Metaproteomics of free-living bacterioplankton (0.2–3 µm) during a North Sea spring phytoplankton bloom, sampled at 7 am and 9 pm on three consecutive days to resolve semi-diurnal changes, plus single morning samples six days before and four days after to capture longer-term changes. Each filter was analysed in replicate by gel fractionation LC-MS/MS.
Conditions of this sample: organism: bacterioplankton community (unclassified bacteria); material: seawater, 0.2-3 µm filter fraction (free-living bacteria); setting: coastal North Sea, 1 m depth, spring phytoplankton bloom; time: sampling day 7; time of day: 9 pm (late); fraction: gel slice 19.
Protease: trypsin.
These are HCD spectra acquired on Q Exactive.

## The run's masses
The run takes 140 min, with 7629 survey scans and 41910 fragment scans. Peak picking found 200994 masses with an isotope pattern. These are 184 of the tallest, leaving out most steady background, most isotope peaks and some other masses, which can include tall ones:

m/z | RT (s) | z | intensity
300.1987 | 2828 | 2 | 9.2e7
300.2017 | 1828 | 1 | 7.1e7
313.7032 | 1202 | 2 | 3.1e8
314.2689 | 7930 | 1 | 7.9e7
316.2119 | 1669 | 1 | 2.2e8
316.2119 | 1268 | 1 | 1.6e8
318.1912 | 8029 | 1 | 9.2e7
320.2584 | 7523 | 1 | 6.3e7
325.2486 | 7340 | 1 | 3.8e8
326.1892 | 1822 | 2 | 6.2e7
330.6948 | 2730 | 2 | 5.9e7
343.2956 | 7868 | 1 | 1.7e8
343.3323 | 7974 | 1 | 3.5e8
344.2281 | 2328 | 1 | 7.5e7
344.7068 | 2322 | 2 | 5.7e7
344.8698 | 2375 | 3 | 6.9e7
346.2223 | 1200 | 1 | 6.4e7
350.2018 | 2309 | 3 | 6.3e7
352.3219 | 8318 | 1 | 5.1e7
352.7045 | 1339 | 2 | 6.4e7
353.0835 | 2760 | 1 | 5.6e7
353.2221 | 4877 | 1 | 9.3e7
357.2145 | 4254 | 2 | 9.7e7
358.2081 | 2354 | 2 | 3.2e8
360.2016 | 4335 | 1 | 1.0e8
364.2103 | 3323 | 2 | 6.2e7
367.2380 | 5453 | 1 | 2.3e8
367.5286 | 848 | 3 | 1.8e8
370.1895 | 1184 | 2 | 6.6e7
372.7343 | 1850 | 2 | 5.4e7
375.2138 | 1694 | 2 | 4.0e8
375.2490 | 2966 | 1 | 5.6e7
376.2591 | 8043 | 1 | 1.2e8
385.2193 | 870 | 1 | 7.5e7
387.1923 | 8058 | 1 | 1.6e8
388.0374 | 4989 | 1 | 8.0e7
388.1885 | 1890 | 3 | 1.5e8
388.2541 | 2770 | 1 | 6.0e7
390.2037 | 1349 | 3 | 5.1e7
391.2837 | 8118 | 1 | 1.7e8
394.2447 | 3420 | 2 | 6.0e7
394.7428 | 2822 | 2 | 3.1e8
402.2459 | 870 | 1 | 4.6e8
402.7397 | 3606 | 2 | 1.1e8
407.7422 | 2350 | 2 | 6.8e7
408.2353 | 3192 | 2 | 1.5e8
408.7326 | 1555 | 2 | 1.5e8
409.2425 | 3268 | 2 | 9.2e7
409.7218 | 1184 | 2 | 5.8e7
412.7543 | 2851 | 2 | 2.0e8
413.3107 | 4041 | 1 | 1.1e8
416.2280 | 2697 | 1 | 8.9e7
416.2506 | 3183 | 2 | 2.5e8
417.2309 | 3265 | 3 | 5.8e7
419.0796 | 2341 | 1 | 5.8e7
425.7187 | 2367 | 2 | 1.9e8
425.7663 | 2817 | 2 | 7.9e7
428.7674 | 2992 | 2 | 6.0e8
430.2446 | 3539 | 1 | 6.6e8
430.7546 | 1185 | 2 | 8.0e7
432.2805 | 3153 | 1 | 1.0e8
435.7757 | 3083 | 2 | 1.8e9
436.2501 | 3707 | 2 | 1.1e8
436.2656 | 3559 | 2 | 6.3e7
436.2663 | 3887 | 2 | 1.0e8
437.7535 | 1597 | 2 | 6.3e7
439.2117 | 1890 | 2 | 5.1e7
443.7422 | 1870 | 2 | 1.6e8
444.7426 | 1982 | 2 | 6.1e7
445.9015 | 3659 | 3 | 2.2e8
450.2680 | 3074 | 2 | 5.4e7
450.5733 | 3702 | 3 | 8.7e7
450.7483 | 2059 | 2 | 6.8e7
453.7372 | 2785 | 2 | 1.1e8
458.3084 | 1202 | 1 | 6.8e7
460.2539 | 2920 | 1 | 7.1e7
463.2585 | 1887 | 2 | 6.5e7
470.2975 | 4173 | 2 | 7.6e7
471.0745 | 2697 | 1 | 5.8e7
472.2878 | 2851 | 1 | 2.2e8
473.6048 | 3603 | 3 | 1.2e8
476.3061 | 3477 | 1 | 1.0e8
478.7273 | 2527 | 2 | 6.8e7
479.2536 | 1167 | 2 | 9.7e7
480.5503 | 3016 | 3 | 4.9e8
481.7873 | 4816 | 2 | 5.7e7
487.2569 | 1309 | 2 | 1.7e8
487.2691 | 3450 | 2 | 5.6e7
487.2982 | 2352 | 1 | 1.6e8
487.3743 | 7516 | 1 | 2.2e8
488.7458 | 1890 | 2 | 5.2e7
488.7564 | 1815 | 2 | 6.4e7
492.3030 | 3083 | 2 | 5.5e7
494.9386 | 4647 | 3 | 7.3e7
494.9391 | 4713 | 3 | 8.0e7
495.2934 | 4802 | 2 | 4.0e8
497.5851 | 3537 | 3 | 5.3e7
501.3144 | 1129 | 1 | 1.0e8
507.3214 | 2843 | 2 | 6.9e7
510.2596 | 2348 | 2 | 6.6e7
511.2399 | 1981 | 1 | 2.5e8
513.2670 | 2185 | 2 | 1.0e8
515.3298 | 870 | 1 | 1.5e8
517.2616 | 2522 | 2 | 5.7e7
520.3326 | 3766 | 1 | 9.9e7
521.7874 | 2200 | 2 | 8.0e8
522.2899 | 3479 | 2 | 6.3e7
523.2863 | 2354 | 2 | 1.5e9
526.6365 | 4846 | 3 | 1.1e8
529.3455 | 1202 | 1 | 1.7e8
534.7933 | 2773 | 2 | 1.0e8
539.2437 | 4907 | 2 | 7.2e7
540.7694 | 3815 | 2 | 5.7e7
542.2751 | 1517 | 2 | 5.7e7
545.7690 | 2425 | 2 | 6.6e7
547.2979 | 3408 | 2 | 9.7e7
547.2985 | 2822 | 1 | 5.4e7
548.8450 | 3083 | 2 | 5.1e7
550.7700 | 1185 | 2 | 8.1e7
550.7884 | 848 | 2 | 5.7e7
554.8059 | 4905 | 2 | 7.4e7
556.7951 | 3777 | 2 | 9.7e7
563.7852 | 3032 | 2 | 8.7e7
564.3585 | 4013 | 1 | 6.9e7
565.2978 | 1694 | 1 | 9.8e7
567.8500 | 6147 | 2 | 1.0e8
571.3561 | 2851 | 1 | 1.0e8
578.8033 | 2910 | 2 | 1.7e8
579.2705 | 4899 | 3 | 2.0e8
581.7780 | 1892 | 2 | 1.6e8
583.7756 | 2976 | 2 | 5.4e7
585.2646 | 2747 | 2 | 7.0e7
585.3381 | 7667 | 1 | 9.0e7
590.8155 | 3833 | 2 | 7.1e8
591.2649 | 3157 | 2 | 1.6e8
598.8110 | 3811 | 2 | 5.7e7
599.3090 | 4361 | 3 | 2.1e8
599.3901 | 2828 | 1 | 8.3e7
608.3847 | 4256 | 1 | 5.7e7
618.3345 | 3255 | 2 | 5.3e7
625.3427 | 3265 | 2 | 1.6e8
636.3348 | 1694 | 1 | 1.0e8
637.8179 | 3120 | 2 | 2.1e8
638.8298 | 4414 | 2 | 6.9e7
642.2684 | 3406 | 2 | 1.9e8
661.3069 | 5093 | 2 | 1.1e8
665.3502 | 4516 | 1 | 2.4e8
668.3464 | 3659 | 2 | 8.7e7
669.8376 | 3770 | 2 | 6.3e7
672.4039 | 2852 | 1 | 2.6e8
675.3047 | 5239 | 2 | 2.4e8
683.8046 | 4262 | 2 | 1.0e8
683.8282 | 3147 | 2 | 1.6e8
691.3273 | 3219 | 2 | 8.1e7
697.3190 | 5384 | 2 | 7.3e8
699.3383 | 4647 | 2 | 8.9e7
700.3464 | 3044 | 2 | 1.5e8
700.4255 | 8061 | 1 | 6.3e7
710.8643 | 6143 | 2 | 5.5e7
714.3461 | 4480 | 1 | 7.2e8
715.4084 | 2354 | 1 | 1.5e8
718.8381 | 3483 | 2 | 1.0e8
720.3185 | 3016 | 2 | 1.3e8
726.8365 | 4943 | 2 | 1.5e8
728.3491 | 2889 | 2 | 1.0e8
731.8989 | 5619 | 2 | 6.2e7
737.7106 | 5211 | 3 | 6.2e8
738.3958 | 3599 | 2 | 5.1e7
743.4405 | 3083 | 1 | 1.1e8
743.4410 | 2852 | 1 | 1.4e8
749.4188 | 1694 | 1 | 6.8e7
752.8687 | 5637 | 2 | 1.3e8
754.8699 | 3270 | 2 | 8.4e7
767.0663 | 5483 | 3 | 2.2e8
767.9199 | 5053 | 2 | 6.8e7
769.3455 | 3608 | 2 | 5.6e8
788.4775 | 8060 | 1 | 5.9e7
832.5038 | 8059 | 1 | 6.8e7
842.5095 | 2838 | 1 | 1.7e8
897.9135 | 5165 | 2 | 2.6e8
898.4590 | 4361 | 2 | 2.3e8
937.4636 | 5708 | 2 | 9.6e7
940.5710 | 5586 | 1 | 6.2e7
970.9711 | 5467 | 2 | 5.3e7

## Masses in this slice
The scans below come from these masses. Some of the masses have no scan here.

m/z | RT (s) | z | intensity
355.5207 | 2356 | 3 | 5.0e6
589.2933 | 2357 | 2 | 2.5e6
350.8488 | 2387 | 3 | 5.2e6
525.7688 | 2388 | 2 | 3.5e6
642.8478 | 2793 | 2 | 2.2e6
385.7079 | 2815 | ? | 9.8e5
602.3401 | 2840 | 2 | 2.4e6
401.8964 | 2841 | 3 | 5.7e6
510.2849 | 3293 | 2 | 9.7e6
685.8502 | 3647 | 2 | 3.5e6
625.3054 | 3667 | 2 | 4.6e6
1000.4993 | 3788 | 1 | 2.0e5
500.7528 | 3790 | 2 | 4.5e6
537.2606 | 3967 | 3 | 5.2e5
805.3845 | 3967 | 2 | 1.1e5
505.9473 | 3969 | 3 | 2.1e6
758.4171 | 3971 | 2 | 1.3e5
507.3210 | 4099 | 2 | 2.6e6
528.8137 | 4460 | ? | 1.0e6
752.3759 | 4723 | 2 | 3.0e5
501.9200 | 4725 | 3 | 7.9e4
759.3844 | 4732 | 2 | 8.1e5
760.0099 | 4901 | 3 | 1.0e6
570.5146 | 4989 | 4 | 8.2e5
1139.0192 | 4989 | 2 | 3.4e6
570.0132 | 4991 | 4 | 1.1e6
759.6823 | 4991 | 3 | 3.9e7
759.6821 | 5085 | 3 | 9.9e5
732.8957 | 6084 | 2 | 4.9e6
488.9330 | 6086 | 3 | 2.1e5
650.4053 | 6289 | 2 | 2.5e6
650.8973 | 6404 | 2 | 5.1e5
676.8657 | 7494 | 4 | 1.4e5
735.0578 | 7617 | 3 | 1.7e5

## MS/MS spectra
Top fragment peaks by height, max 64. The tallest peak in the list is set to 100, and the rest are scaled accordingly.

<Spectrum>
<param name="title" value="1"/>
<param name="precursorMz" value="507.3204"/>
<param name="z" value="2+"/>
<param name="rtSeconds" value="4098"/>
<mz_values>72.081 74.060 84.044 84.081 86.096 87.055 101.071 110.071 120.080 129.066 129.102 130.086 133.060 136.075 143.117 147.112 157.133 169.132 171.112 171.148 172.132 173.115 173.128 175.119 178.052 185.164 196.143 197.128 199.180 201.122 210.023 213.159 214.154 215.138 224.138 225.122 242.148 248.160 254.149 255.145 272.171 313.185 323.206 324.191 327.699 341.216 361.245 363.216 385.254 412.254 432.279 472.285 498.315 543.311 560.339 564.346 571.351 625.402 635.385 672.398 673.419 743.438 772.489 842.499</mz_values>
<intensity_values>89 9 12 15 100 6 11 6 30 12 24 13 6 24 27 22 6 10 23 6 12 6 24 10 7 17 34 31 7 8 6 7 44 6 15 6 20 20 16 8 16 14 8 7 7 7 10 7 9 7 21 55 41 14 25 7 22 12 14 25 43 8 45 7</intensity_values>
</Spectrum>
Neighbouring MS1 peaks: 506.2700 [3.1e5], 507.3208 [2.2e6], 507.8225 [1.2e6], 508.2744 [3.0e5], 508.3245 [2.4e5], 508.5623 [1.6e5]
ID: QIVLQALTK [near certain]
Identified fragments:
147.112,y1
248.160,y2
361.245,y3
432.279,y4
560.339,y5
673.419,y6
772.489,y7
242.148,b2
341.216,b3
129.102,y1-H2O
130.086,y1-NH3
543.311,y5-NH3
224.138,b2-H2O
225.122,b2-NH3
323.206,b3-H2O
324.191,b3-NH3
564.346,b5-H2O
635.385,b6-H2O
101.071,a1
214.154,a2
498.315,p-H2O^2+
185.164,int(IV-CO)
197.128,int(LT-H2O)
213.159,int(IV)
215.138,int(LT)
313.185,int(LQA)
412.254,int(VLQA)
72.081,imm V
74.060,imm T
84.044,imm Q-NH3
84.081,imm K-NH3
86.096,imm L/I

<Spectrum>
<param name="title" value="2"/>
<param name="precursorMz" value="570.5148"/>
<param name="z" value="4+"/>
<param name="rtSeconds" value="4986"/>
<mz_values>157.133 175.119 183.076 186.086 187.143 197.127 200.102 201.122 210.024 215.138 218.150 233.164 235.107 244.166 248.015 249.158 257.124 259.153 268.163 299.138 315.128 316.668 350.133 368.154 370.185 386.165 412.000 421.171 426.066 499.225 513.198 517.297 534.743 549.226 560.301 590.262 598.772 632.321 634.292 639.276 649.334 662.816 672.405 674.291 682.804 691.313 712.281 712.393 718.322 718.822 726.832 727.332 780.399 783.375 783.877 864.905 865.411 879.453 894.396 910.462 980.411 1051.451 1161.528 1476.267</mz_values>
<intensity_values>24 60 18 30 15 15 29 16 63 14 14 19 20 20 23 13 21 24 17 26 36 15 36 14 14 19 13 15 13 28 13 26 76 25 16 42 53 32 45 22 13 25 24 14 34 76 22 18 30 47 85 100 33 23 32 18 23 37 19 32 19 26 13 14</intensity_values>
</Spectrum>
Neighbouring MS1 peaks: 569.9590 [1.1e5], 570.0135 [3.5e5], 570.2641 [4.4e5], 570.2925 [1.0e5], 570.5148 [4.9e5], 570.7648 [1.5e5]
ID: AQDAYYLANAQASYDDWRR picked at isotope +2 [near certain]
Identified fragments:
175.119,y1
517.297,y3
259.153,y3^2+
632.321,y4
316.668,y4^2+
499.225,y7^2+
534.743,y8^2+
598.772,y9^2+
634.292,y10^2+
691.313,y11^2+
726.832,y12^2+
783.375,y13^2+
864.905,y14^2+
200.102,b2
315.128,b3
386.165,b4
549.226,b5
712.281,b6
980.411,y7-NH3
1051.451,y8-NH3
590.262,y9-NH3^2+
682.804,y11-NH3^2+
718.322,y12-NH3^2+
183.076,b2-NH3
368.154,b4-H2O
186.086,int(AN)
235.107,int(AY)
257.124,int(ANA)
350.133,int(DAY)
513.198,int(DAYY)
718.822,y12-NH3^2+ isotope
727.332,y12^2+ isotope
783.877,y13^2+ isotope
865.411,y14^2+ isotope

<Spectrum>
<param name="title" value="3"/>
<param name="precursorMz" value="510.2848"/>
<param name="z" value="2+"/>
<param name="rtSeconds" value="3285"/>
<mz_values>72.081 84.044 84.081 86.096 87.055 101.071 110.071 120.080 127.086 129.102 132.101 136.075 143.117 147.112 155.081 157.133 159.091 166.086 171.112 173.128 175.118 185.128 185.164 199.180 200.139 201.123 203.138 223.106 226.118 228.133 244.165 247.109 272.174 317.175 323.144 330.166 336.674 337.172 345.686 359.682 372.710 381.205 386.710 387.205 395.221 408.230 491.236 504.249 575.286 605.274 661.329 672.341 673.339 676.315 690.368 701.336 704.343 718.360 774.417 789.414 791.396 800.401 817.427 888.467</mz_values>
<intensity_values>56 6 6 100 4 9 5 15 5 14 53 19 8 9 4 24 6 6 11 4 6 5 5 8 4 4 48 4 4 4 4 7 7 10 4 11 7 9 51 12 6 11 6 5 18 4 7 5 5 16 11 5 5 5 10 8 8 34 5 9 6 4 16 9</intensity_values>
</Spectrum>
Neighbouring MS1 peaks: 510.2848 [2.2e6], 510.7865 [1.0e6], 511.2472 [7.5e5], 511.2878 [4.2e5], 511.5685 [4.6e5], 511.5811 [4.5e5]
ID: GPQAHNIVAI [near certain]
Identified fragments:
132.101,y1
203.138,y2
155.081,b2
491.236,b5
605.274,b6
718.360,b7
359.682,b7^2+
817.427,b8
888.467,b9
185.128,y2-H2O
701.336,b7-NH3
800.401,b8-NH3
127.086,a2
690.368,a7
143.117,int(VA-CO)
171.112,int(VA)
200.139,int(NI-CO)
226.118,int(PQ)
228.133,int(NI)
323.144,int(AHN)
72.081,imm V
84.044,imm Q-NH3
86.096,imm L/I
87.055,imm N
101.071,imm Q
110.071,imm H

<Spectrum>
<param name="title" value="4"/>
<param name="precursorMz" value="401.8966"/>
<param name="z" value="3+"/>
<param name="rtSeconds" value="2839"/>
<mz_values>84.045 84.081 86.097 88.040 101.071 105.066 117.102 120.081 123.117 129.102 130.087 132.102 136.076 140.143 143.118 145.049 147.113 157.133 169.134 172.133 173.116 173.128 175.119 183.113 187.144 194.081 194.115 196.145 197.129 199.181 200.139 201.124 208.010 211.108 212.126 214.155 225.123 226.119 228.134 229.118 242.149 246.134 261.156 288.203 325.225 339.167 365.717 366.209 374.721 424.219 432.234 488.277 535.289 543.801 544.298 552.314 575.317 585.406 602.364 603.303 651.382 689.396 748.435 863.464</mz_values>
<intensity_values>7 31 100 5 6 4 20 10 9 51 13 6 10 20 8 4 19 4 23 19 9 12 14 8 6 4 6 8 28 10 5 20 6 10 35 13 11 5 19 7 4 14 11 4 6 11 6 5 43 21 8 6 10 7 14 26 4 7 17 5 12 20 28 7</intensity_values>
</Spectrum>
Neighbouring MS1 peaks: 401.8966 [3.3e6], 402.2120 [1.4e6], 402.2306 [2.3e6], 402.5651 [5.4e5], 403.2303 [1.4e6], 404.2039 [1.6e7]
ID: VQLDPVKYNK [near certain]
Identified fragments:
147.113,y1
261.156,y2
424.219,y3
552.314,y4
651.382,y5
748.435,y6
374.721,y6^2+
863.464,y7
432.234,y7^2+
228.134,b2
129.102,y1-H2O
130.087,y1-NH3
366.209,y6-NH3^2+
543.801,y9-H2O^2+
544.298,y9-NH3^2+
211.108,b2-NH3
535.289,b5-H2O
200.139,a2
169.134,int(PV-CO)
197.129,int(PV)
201.124,int(LD-CO)
214.155,int(QL-CO)
229.118,int(LD)
242.149,int(QL)
325.225,int(PVK)
84.045,imm Q-NH3
84.081,imm K-NH3
86.097,imm L/I
88.040,imm D
101.071,imm Q
136.076,imm Y

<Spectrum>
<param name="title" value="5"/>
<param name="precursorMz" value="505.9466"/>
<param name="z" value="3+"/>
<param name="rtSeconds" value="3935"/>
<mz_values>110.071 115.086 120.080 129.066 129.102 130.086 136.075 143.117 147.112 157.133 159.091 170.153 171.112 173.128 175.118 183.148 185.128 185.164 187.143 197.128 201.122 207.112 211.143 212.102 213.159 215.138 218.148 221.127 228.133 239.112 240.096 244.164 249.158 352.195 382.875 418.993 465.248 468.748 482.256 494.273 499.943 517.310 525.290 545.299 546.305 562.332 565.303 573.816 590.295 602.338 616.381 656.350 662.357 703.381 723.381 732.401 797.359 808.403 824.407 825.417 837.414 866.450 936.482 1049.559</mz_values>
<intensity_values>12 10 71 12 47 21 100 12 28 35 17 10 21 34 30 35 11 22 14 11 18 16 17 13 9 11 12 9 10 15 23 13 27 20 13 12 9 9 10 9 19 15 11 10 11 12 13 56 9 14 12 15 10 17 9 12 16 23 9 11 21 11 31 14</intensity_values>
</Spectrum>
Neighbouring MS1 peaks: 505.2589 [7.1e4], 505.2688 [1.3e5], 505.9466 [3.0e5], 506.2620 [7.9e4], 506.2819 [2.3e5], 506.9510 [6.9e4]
ID: QQIPLVNDRFSAK [near certain]
Identified fragments:
147.112,y1
218.148,y2
723.381,y6
837.414,y7
936.482,y8
468.748,y8^2+
1049.559,y9
525.290,y9^2+
573.816,y10^2+
129.102,y1-H2O
130.086,y1-NH3
201.122,y2-NH3
565.303,y10-NH3^2+
239.112,b2-H2O
240.096,b2-NH3
352.195,b3-H2O
562.332,b5-H2O
499.943,p-H2O^3+
120.080,imm F

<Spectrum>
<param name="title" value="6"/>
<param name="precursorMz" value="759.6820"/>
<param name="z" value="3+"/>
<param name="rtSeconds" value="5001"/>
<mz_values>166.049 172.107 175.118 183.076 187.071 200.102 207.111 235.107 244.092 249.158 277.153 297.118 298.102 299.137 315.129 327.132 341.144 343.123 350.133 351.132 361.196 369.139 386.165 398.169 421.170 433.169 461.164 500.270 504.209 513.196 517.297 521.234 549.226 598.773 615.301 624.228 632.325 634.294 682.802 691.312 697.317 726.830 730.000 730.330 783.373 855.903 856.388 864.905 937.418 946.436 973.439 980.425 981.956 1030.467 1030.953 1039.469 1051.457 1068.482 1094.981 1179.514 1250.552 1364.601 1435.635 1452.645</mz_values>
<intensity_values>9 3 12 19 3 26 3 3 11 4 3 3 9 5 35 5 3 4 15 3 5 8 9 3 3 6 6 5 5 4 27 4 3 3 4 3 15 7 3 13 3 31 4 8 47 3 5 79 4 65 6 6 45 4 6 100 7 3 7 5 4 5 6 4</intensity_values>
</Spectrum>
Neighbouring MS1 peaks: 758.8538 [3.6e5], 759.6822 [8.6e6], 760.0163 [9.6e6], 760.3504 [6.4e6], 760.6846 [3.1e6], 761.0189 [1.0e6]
ID: AQDAYYLANAQASYDDWRR [near certain]
Identified fragments:
175.118,y1
517.297,y3
632.325,y4
1068.482,y8
598.773,y9^2+
634.294,y10^2+
691.312,y11^2+
1452.645,y12
726.830,y12^2+
783.373,y13^2+
864.905,y14^2+
946.436,y15^2+
981.956,y16^2+
1039.469,y17^2+
200.102,b2
315.129,b3
386.165,b4
549.226,b5
500.270,y3-NH3
615.301,y4-NH3
730.330,y5-NH3
980.425,y7-NH3
1051.457,y8-NH3
1179.514,y9-NH3
1250.552,y10-NH3
1364.601,y11-NH3
682.802,y11-NH3^2+
1435.635,y12-NH3
855.903,y14-H2O^2+
856.388,y14-NH3^2+
973.439,y16-NH3^2+
1030.467,y17-H2O^2+
1030.953,y17-NH3^2+
1094.981,y18-NH3^2+
183.076,b2-NH3
297.118,b3-H2O
298.102,b3-NH3
369.139,b4-NH3
172.107,a2
521.234,a5
187.071,int(DA)
207.111,int(AY-CO)
235.107,int(AY)
244.092,int(QD)
249.158,int(YL-CO)
277.153,int(YL)
299.137,int(YY-CO)
327.132,int(YY)
350.133,int(DAY)
398.169,int(AYY)
513.196,int(DAYY)

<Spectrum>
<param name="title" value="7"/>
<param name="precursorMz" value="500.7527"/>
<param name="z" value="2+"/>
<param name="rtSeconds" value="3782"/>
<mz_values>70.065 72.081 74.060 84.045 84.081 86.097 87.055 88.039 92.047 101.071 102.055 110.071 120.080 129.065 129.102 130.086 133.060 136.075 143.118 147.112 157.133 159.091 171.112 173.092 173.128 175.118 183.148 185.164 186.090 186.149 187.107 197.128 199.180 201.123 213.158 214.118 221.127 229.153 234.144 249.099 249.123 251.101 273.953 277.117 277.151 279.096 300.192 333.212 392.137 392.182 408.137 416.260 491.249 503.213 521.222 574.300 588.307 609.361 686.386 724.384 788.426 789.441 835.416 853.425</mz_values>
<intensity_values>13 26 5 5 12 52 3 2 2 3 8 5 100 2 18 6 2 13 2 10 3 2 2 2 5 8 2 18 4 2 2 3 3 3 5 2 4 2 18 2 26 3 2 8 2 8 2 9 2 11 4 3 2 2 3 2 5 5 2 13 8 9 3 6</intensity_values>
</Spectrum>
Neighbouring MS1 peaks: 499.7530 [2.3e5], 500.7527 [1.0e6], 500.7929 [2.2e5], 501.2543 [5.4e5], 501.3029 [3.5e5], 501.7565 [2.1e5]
ID: FEDYLVSK [near certain]
Identified fragments:
147.112,y1
234.144,y2
333.212,y3
609.361,y5
724.384,y6
853.425,y7
277.117,b2
129.102,y1-H2O
130.086,y1-NH3
835.416,y7-H2O
249.123,a2
185.164,int(LV-CO)
187.107,int(VS)
213.158,int(LV)
251.101,int(DY-CO)
277.151,int(YL)
279.096,int(DY)
300.192,int(LVS)
392.182,int(DYL)
408.137,int(EDY)
491.249,int(DYLV)
521.222,int(EDYL)
72.081,imm V
84.045,imm E-H2O
84.081,imm K-NH3
86.097,imm L/I
88.039,imm D
102.055,imm E
120.080,imm F
136.075,imm Y

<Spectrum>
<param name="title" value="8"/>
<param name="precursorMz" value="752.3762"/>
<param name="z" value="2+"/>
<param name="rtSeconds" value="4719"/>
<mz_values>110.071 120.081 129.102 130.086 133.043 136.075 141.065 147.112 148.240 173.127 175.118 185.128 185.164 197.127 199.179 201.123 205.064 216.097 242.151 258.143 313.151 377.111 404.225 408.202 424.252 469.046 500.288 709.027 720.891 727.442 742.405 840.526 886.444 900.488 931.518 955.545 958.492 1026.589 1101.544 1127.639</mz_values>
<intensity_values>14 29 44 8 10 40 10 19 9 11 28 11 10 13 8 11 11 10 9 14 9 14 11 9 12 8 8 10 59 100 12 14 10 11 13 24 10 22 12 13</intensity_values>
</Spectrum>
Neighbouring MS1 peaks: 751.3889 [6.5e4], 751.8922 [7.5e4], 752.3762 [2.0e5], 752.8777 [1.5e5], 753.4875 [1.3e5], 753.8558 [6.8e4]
ID: M[Oxidation]GGDTADIPLLTQR [near certain]
Identified fragments:
175.118,y1
404.225,y3
727.442,y6
840.526,y7
955.545,y8
1026.589,y9
1127.639,y10
205.064,b2
377.111,b4
141.065,b2-CH4SO

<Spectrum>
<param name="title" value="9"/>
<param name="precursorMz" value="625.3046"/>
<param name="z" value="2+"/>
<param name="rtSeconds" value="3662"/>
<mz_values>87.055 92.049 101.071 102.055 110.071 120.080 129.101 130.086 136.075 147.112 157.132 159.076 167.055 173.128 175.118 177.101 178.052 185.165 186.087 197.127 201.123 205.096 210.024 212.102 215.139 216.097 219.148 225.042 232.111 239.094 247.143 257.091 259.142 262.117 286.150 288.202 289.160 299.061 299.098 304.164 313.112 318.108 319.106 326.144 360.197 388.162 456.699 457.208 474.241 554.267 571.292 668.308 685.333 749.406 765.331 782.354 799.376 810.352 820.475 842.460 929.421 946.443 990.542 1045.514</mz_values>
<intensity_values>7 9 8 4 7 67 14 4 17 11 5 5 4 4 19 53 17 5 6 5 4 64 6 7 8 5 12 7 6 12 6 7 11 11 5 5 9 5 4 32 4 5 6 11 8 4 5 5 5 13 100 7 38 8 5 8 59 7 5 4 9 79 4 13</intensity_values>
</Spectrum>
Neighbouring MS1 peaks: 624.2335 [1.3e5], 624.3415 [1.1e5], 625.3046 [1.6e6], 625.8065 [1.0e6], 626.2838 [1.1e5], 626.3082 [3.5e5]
ID: GFVFNNPNANR [near certain]
Identified fragments:
175.118,y1
289.160,y2
360.197,y3
474.241,y4
571.292,y5
286.150,y5^2+
685.333,y6
799.376,y7
946.443,y8
1045.514,y9
205.096,b2
304.164,b3
457.208,y4-NH3
554.267,y5-NH3
668.308,y6-NH3
782.354,y7-NH3
929.421,y8-NH3
177.101,a2
186.087,int(NA)
212.102,int(NP)
219.148,int(FV-CO)
247.143,int(FV)
262.117,int(FN)
326.144,int(NNP)
87.055,imm N
120.080,imm F

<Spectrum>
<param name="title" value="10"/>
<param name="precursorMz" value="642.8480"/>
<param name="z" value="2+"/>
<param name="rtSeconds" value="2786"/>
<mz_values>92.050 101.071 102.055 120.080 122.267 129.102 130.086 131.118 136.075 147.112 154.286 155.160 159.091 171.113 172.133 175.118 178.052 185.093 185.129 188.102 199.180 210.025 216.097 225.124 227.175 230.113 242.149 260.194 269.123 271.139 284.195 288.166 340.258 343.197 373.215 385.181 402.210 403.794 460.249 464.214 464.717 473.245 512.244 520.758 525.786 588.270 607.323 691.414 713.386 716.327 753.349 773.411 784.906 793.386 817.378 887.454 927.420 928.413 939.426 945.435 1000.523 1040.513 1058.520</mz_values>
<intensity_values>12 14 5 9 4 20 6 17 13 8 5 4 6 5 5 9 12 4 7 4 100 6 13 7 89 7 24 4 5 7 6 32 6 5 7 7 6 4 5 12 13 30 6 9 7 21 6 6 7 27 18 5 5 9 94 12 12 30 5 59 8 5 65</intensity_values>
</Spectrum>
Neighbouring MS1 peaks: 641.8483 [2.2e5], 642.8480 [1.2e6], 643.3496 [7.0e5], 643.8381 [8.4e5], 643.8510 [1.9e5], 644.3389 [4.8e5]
ID: LIIQTQDSNPR [near certain]
Identified fragments:
175.118,y1
473.245,y4
588.270,y5
716.327,y6
817.378,y7
945.435,y8
1058.520,y9
227.175,b2
340.258,b3
927.420,y8-H2O
928.413,y8-NH3
464.214,y8-H2O^2+
1040.513,y9-H2O
520.758,y9-H2O^2+
199.180,a2
230.113,int(QT)
242.149,int(IQ)
343.197,int(IQT)
101.071,imm Q
464.717,y8-H2O^2+ isotope

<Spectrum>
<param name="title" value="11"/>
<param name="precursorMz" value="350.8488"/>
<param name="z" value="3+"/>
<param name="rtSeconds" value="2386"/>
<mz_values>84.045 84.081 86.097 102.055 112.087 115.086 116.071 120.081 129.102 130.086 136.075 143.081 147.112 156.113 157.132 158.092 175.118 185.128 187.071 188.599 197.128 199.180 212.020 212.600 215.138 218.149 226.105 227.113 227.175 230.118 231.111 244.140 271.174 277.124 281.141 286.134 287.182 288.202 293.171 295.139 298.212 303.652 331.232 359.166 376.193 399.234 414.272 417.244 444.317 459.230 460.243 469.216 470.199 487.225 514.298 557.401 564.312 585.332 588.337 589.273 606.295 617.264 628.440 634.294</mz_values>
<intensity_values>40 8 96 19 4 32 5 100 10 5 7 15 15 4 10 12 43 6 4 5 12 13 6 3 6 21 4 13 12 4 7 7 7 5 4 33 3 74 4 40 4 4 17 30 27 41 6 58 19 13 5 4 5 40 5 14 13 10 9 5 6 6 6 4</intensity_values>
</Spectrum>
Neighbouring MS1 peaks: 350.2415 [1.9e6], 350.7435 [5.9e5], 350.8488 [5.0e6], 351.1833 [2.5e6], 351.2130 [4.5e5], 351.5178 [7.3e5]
ID: SRDQFEIR [near certain]
Identified fragments:
175.118,y1
288.202,y2
417.244,y3
564.312,y4
244.140,b2
359.166,b3
487.225,b4
634.294,b5
158.092,y1-NH3
271.174,y2-NH3
399.234,y3-H2O
227.113,b2-NH3
469.216,b4-H2O
470.199,b4-NH3
617.264,b5-NH3
459.230,a4
606.295,a5
84.045,imm E-H2O
86.097,imm L/I
102.055,imm E
112.087,imm R-NH3
120.081,imm F

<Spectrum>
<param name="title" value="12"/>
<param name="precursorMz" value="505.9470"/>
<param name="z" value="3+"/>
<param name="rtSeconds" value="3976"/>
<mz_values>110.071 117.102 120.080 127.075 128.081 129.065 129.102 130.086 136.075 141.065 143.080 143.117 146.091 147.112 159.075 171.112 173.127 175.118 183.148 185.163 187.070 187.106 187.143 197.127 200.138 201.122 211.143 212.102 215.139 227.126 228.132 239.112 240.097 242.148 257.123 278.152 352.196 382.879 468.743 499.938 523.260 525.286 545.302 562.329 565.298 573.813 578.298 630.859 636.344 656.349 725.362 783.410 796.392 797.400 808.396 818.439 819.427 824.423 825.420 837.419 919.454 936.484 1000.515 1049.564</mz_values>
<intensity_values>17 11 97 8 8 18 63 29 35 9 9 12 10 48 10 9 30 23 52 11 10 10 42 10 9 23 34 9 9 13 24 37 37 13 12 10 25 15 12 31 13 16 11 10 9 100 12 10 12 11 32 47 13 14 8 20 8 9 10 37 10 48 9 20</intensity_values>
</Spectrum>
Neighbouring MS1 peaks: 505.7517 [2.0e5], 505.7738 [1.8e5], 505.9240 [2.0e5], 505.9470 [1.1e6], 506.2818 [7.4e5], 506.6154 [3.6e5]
Same precursor as scan 5. The peaks in common include that scan's y1, y7, y8, y8^2+, y9, y9^2+ and y10^2+.
ID: QQIPLVNDRFSAK [near certain]
Identified fragments:
147.112,y1
837.419,y7
936.484,y8
468.743,y8^2+
1049.564,y9
525.286,y9^2+
573.813,y10^2+
382.879,y10^3+
257.123,b2
129.102,y1-H2O
130.086,y1-NH3
200.138,y2-H2O
201.122,y2-NH3
919.454,y8-NH3
565.298,y10-NH3^2+
239.112,b2-H2O
240.097,b2-NH3
352.196,b3-H2O
562.329,b5-H2O
499.938,p-H2O^3+
141.065,int(SA-H2O)
159.075,int(SA)
183.148,int(IP-CO)
211.143,int(IP)
242.148,int(QI)
120.080,imm F

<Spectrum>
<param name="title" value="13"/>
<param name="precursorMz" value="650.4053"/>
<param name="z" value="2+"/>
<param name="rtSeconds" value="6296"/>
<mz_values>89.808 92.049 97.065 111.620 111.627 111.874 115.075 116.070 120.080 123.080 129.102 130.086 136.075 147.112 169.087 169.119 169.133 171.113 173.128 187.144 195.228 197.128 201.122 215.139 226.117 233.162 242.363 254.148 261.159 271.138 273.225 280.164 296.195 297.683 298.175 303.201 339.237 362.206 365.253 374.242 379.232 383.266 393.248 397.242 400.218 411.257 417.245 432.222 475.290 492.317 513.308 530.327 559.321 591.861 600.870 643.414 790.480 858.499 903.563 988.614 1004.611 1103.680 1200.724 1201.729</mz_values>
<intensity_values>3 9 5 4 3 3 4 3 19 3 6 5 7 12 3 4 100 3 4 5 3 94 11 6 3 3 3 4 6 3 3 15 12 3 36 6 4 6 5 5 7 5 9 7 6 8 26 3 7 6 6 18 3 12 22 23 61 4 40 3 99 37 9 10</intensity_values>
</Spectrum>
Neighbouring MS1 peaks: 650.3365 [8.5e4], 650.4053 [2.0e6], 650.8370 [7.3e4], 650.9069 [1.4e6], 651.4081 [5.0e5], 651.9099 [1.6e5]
ID: VPVTIFLINGVK [near certain]
Identified fragments:
147.112,y1
303.201,y3
417.245,y4
530.327,y5
643.414,y6
790.480,y7
903.563,y8
1004.611,y9
1103.680,y10
1200.724,y11
600.870,y11^2+
197.128,b2
296.195,b3
397.242,b4
129.102,y1-H2O
130.086,y1-NH3
400.218,y4-NH3
591.861,y11-H2O^2+
379.232,b4-H2O
492.317,b5-H2O
169.133,a2
173.128,int(VT-CO)
187.144,int(TI-CO)
201.122,int(VT)
215.139,int(TI)
233.162,int(IF-CO)
261.159,int(IF)
271.138,int(NGV)
280.164,int(PVT-H2O)
298.175,int(PVT)
362.206,int(TIF)
374.242,int(IFL)
411.257,int(PVTI)
475.290,int(TIFL)
120.080,imm F
1201.729,y11 isotope

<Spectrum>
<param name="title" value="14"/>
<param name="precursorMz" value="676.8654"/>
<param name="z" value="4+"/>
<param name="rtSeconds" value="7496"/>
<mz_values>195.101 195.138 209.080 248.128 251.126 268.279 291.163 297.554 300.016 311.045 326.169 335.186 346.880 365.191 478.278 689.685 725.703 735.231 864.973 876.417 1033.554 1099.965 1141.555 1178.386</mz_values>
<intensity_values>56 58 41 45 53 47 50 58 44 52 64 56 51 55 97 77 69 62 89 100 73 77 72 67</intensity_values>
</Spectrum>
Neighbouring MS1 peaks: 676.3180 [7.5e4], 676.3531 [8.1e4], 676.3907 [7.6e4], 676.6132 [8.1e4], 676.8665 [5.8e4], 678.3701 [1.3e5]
ID: GHGLIPDADVPLDLKEWGTLATISGK picked at isotope +1 [toss-up]
Identified fragments:
291.163,y3
1033.554,y10
864.973,y16^2+
365.191,b4
478.278,b5
876.417,b9
326.169,int(IPD)

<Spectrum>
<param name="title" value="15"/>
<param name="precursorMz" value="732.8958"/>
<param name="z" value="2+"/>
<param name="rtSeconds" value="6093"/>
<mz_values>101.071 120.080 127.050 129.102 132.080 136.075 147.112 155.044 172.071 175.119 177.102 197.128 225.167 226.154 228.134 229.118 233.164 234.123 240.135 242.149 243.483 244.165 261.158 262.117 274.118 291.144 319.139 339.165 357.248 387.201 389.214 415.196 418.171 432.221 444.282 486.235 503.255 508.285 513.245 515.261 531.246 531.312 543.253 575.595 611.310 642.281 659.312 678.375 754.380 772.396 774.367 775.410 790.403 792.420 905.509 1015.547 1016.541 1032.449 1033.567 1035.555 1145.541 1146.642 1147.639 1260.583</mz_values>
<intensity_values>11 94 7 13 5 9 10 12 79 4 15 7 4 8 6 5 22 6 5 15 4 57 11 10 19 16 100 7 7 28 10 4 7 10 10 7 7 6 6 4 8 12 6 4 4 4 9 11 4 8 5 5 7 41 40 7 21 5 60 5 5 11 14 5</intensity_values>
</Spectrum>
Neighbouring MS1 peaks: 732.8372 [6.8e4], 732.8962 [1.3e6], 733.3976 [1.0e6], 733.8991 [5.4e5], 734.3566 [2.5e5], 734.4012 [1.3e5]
ID: GNFIQINFSSLPK [near certain]
Identified fragments:
147.112,y1
244.165,y2
357.248,y3
444.282,y4
531.312,y5
678.375,y6
792.420,y7
905.509,y8
1033.567,y9
1146.642,y10
172.071,b2
319.139,b3
432.221,b4
129.102,y1-H2O
226.154,y2-H2O
1015.547,y9-H2O
1016.541,y9-NH3
508.285,y9-H2O^2+
155.044,b2-NH3
415.196,b4-NH3
543.253,b5-NH3
291.144,a3
228.134,int(IN)
233.164,int(FI-CO)
234.123,int(NF-CO)
242.149,int(IQ)
261.158,int(FI)
262.117,int(NF)
389.214,int(FIQ)
101.071,imm Q
120.080,imm F
1147.639,y10 isotope

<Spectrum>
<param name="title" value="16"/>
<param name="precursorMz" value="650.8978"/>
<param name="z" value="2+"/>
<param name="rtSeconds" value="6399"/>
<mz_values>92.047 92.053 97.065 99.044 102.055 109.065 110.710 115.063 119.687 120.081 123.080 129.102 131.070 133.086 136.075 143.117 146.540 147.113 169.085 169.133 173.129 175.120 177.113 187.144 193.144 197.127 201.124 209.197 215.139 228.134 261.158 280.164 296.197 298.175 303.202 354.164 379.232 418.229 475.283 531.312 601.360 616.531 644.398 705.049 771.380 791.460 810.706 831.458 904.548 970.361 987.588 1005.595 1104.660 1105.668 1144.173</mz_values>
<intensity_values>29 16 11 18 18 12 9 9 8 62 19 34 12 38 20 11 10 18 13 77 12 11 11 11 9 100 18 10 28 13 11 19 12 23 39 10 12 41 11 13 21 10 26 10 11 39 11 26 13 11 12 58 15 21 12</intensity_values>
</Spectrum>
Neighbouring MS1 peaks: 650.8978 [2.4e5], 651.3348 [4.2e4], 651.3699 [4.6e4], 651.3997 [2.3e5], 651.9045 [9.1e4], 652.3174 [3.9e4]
Relative to scan 13, this peptide measures about 0.98 Da heavier. The peaks in common include that scan's b2, b3, y1 and y3. Shifted by that mass: that scan's y4 to 418.229, y5 to 531.312, y6 to 644.398, y7 to 791.460, y8 to 904.548.
ID: VPVTIFLIN[Deamidated]GVK [near certain]
Identified fragments:
147.113,y1
303.202,y3
418.229,y4
531.312,y5
644.398,y6
791.460,y7
904.548,y8
1005.595,y9
1104.660,y10
601.360,y11^2+
197.127,b2
296.197,b3
129.102,y1-H2O
987.588,y9-H2O
379.232,b4-H2O
169.133,a2
173.129,int(VT-CO)
187.144,int(TI-CO)
201.124,int(VT)
215.139,int(TI)
261.158,int(IF)
280.164,int(PVT-H2O)
298.175,int(PVT)
120.081,imm F

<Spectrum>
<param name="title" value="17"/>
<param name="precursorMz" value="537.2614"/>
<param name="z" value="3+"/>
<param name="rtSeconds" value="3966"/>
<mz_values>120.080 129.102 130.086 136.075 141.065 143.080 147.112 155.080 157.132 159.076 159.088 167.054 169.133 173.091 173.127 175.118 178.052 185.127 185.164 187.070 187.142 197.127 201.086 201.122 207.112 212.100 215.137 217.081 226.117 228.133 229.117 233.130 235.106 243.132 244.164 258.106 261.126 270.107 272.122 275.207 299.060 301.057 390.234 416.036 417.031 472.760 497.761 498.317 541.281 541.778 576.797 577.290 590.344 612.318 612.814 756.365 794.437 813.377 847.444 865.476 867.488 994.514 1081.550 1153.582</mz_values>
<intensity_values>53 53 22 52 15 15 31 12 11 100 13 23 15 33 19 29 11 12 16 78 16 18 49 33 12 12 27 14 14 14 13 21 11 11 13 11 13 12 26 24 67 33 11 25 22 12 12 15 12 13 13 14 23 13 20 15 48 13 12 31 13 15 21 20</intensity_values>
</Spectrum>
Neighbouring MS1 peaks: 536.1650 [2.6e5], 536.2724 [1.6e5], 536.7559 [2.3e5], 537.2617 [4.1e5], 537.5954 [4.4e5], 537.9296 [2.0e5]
ID: DAAEAATEAGFSVDKK [near certain]
Identified fragments:
147.112,y1
275.207,y2
390.234,y3
1081.550,y10
541.281,y10^2+
576.797,y11^2+
612.318,y12^2+
187.070,b2
258.106,b3
129.102,y1-H2O
130.086,y1-NH3
159.076,a2
272.122,int(AAE)
120.080,imm F
541.778,y10^2+ isotope

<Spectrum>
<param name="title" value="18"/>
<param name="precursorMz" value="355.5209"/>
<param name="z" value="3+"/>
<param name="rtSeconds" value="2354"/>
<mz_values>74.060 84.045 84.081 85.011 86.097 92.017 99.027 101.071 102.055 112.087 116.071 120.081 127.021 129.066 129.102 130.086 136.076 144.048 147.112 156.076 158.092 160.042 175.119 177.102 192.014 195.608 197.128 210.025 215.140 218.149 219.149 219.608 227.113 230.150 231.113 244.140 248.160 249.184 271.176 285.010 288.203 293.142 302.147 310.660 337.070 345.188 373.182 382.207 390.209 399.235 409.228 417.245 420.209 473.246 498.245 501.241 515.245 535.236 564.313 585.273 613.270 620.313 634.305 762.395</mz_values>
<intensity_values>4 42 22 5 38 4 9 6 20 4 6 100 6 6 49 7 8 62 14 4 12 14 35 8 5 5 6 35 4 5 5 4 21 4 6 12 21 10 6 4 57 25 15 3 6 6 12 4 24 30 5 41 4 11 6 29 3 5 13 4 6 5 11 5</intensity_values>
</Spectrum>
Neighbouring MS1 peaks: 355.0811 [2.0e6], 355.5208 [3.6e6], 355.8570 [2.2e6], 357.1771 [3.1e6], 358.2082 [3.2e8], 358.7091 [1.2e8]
ID: none found

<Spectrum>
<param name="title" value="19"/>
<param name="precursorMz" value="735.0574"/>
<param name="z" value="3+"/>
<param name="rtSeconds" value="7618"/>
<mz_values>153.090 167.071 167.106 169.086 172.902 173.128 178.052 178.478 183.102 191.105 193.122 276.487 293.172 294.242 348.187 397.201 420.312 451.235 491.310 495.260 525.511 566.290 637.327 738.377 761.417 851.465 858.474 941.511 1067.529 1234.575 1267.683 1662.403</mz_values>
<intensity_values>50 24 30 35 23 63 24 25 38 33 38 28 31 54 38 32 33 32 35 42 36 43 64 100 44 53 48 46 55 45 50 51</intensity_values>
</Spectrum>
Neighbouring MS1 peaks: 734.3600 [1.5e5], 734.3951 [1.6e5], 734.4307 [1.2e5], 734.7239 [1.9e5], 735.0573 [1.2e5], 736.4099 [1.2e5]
ID: TVGAAM[Oxidation]VLVLYSEITAAFGSGK picked at isotope +2 [very likely]
Identified fragments:
348.187,y4
495.260,y5
566.290,y6
637.327,y7
738.377,y8
851.465,y9
1067.529,y11
858.474,b9
173.128,a2

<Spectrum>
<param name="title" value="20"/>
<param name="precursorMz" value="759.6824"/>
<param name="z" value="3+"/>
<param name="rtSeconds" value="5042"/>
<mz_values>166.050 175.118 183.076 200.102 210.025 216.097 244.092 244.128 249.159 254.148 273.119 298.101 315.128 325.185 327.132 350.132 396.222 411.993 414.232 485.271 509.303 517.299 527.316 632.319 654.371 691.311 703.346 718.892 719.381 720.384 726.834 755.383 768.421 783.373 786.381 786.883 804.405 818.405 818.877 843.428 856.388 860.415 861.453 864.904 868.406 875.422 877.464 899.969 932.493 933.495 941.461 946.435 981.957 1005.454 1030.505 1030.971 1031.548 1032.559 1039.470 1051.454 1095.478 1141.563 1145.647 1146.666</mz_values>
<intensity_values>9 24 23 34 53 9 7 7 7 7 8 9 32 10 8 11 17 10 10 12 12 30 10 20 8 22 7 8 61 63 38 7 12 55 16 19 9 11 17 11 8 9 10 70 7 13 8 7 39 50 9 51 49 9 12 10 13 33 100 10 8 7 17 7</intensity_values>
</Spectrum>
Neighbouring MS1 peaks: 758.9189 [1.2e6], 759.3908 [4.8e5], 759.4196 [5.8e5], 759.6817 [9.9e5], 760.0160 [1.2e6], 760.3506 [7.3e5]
The same precursor as scan 6. The peaks in common include scan 6's y4, y11^2+, y12^2+, y13^2+, y14^2+, y15^2+, y16^2+ and y17^2+.
ID: AQDAYYLANAQASYDDWRR [near certain]
Identified fragments:
175.118,y1
517.299,y3
632.319,y4
691.311,y11^2+
726.834,y12^2+
783.373,y13^2+
864.904,y14^2+
946.435,y15^2+
981.957,y16^2+
1039.470,y17^2+
200.102,b2
315.128,b3
1051.454,y8-NH3
856.388,y14-NH3^2+
183.076,b2-NH3
298.101,b3-NH3
216.097,int(QD-CO)
244.092,int(QD)
327.132,int(YY)
350.132,int(DAY)

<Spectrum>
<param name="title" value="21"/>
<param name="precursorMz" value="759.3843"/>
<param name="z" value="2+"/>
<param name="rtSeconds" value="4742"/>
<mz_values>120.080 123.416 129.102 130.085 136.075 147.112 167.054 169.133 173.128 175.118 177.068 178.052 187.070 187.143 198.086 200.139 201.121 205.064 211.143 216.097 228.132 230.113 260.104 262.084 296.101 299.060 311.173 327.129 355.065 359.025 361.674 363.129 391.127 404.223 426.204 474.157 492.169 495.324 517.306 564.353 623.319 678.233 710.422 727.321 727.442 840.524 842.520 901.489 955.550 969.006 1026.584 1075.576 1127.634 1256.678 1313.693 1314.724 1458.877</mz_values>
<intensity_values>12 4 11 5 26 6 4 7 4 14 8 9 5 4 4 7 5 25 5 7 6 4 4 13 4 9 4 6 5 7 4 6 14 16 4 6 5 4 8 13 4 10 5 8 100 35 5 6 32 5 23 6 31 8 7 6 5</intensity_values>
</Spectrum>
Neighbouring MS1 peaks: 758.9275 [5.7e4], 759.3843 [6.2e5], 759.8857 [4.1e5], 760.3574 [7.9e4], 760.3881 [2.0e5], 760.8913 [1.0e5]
ID: unassigned

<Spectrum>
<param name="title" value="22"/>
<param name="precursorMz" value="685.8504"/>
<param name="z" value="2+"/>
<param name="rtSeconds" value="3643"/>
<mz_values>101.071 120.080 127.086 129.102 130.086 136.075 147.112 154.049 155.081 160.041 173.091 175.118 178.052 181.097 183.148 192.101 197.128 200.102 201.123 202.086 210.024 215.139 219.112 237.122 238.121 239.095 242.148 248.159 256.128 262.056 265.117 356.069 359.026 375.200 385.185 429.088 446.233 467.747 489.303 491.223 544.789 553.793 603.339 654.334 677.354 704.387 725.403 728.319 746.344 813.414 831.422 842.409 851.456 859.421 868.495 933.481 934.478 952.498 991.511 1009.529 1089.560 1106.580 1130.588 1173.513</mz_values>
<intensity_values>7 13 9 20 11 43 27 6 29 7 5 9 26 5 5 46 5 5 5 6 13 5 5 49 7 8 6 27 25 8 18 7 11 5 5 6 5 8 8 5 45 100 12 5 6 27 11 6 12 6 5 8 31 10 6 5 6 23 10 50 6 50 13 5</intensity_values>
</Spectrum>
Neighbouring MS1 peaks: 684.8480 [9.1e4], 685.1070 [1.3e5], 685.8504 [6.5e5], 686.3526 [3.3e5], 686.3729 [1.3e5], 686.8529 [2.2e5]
ID: YTPGTFTNQITK [near certain]
Identified fragments:
147.112,y1
248.159,y2
489.303,y4
603.339,y5
704.387,y6
851.456,y7
952.498,y8
1009.529,y9
1106.580,y10
553.793,y10^2+
265.117,b2
129.102,y1-H2O
130.086,y1-NH3
467.747,y8-H2O^2+
991.511,y9-H2O
1089.560,y10-NH3
544.789,y10-H2O^2+
237.122,a2
127.086,int(PG-CO)
155.081,int(PG)
197.128,int(IT-H2O)
215.139,int(IT)
242.148,int(QI)
256.128,int(TPG)
491.223,int(FTNQ)
101.071,imm Q
120.080,imm F
136.075,imm Y

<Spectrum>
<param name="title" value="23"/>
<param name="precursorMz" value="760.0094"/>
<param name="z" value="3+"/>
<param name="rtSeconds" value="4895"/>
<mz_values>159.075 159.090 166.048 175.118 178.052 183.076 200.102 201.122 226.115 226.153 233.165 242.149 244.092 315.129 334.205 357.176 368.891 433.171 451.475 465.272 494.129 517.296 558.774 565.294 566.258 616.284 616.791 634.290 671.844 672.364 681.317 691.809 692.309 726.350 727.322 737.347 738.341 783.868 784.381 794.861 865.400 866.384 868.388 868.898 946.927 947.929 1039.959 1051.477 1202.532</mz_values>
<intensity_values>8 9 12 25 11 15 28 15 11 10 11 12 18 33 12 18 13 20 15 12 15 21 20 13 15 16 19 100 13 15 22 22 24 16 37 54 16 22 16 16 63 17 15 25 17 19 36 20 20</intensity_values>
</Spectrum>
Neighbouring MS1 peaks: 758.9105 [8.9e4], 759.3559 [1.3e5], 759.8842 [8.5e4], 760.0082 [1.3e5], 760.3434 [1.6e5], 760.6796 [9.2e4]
Compared with scan 20, the neutral mass is about 0.98 Da heavier. The peaks in common include that scan's b2, b3, y1 and y3. Moved by the same mass, divided by the ion's charge: that scan's y11^2+ to 691.809, y12^2+ to 727.322, y13^2+ to 783.868, y14^2+ to 865.400, y15^2+ to 946.927.
ID: AQDAYYLAN[Deamidated]AQASYDDWRR [very likely]
Identified fragments:
175.118,y1
517.296,y3
634.290,y10^2+
691.809,y11^2+
727.322,y12^2+
783.868,y13^2+
865.400,y14^2+
946.927,y15^2+
1039.959,y17^2+
200.102,b2
315.129,b3
183.076,b2-NH3
159.075,int(AS)
244.092,int(QD)
159.090,imm W
692.309,y11^2+ isotope

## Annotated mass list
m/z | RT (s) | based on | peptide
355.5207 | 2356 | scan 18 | unknown
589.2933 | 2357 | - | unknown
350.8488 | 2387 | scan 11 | SRDQFEIR
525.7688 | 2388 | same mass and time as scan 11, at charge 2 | SRDQFEIR
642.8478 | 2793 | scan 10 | LIIQTQDSNPR
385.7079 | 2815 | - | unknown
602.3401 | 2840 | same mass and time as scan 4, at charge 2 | VQLDPVKYNK
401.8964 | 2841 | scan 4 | VQLDPVKYNK
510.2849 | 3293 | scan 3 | GPQAHNIVAI
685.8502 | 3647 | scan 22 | YTPGTFTNQITK
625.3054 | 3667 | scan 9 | GFVFNNPNANR
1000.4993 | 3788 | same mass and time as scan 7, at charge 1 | FEDYLVSK
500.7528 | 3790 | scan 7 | FEDYLVSK
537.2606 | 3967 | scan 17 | DAAEAATEAGFSVDKK
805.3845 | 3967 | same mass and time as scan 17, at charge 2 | DAAEAATEAGFSVDKK
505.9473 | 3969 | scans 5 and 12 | QQIPLVNDRFSAK
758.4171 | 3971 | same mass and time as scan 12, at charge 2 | QQIPLVNDRFSAK
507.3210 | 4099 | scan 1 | QIVLQALTK
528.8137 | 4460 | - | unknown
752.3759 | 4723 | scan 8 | M[Oxidation]GGDTADIPLLTQR
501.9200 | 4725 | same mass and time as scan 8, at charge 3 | M[Oxidation]GGDTADIPLLTQR
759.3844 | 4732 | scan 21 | unknown
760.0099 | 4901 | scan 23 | AQDAYYLAN[Deamidated]AQASYDDWRR
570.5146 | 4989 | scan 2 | AQDAYYLANAQASYDDWRR picked at isotope +2
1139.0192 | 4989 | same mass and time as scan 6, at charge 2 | AQDAYYLANAQASYDDWRR
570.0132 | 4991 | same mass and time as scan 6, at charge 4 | AQDAYYLANAQASYDDWRR
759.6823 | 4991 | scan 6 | AQDAYYLANAQASYDDWRR
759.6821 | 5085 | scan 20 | AQDAYYLANAQASYDDWRR
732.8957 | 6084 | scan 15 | GNFIQINFSSLPK
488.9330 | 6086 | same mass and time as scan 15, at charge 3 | GNFIQINFSSLPK
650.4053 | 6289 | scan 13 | VPVTIFLINGVK
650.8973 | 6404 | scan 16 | VPVTIFLIN[Deamidated]GVK
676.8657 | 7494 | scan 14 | GHGLIPDADVPLDLKEWGTLATISGK picked at isotope +1 (uncertain)
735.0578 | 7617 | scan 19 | TVGAAM[Oxidation]VLVLYSEITAAFGSGK picked at isotope +2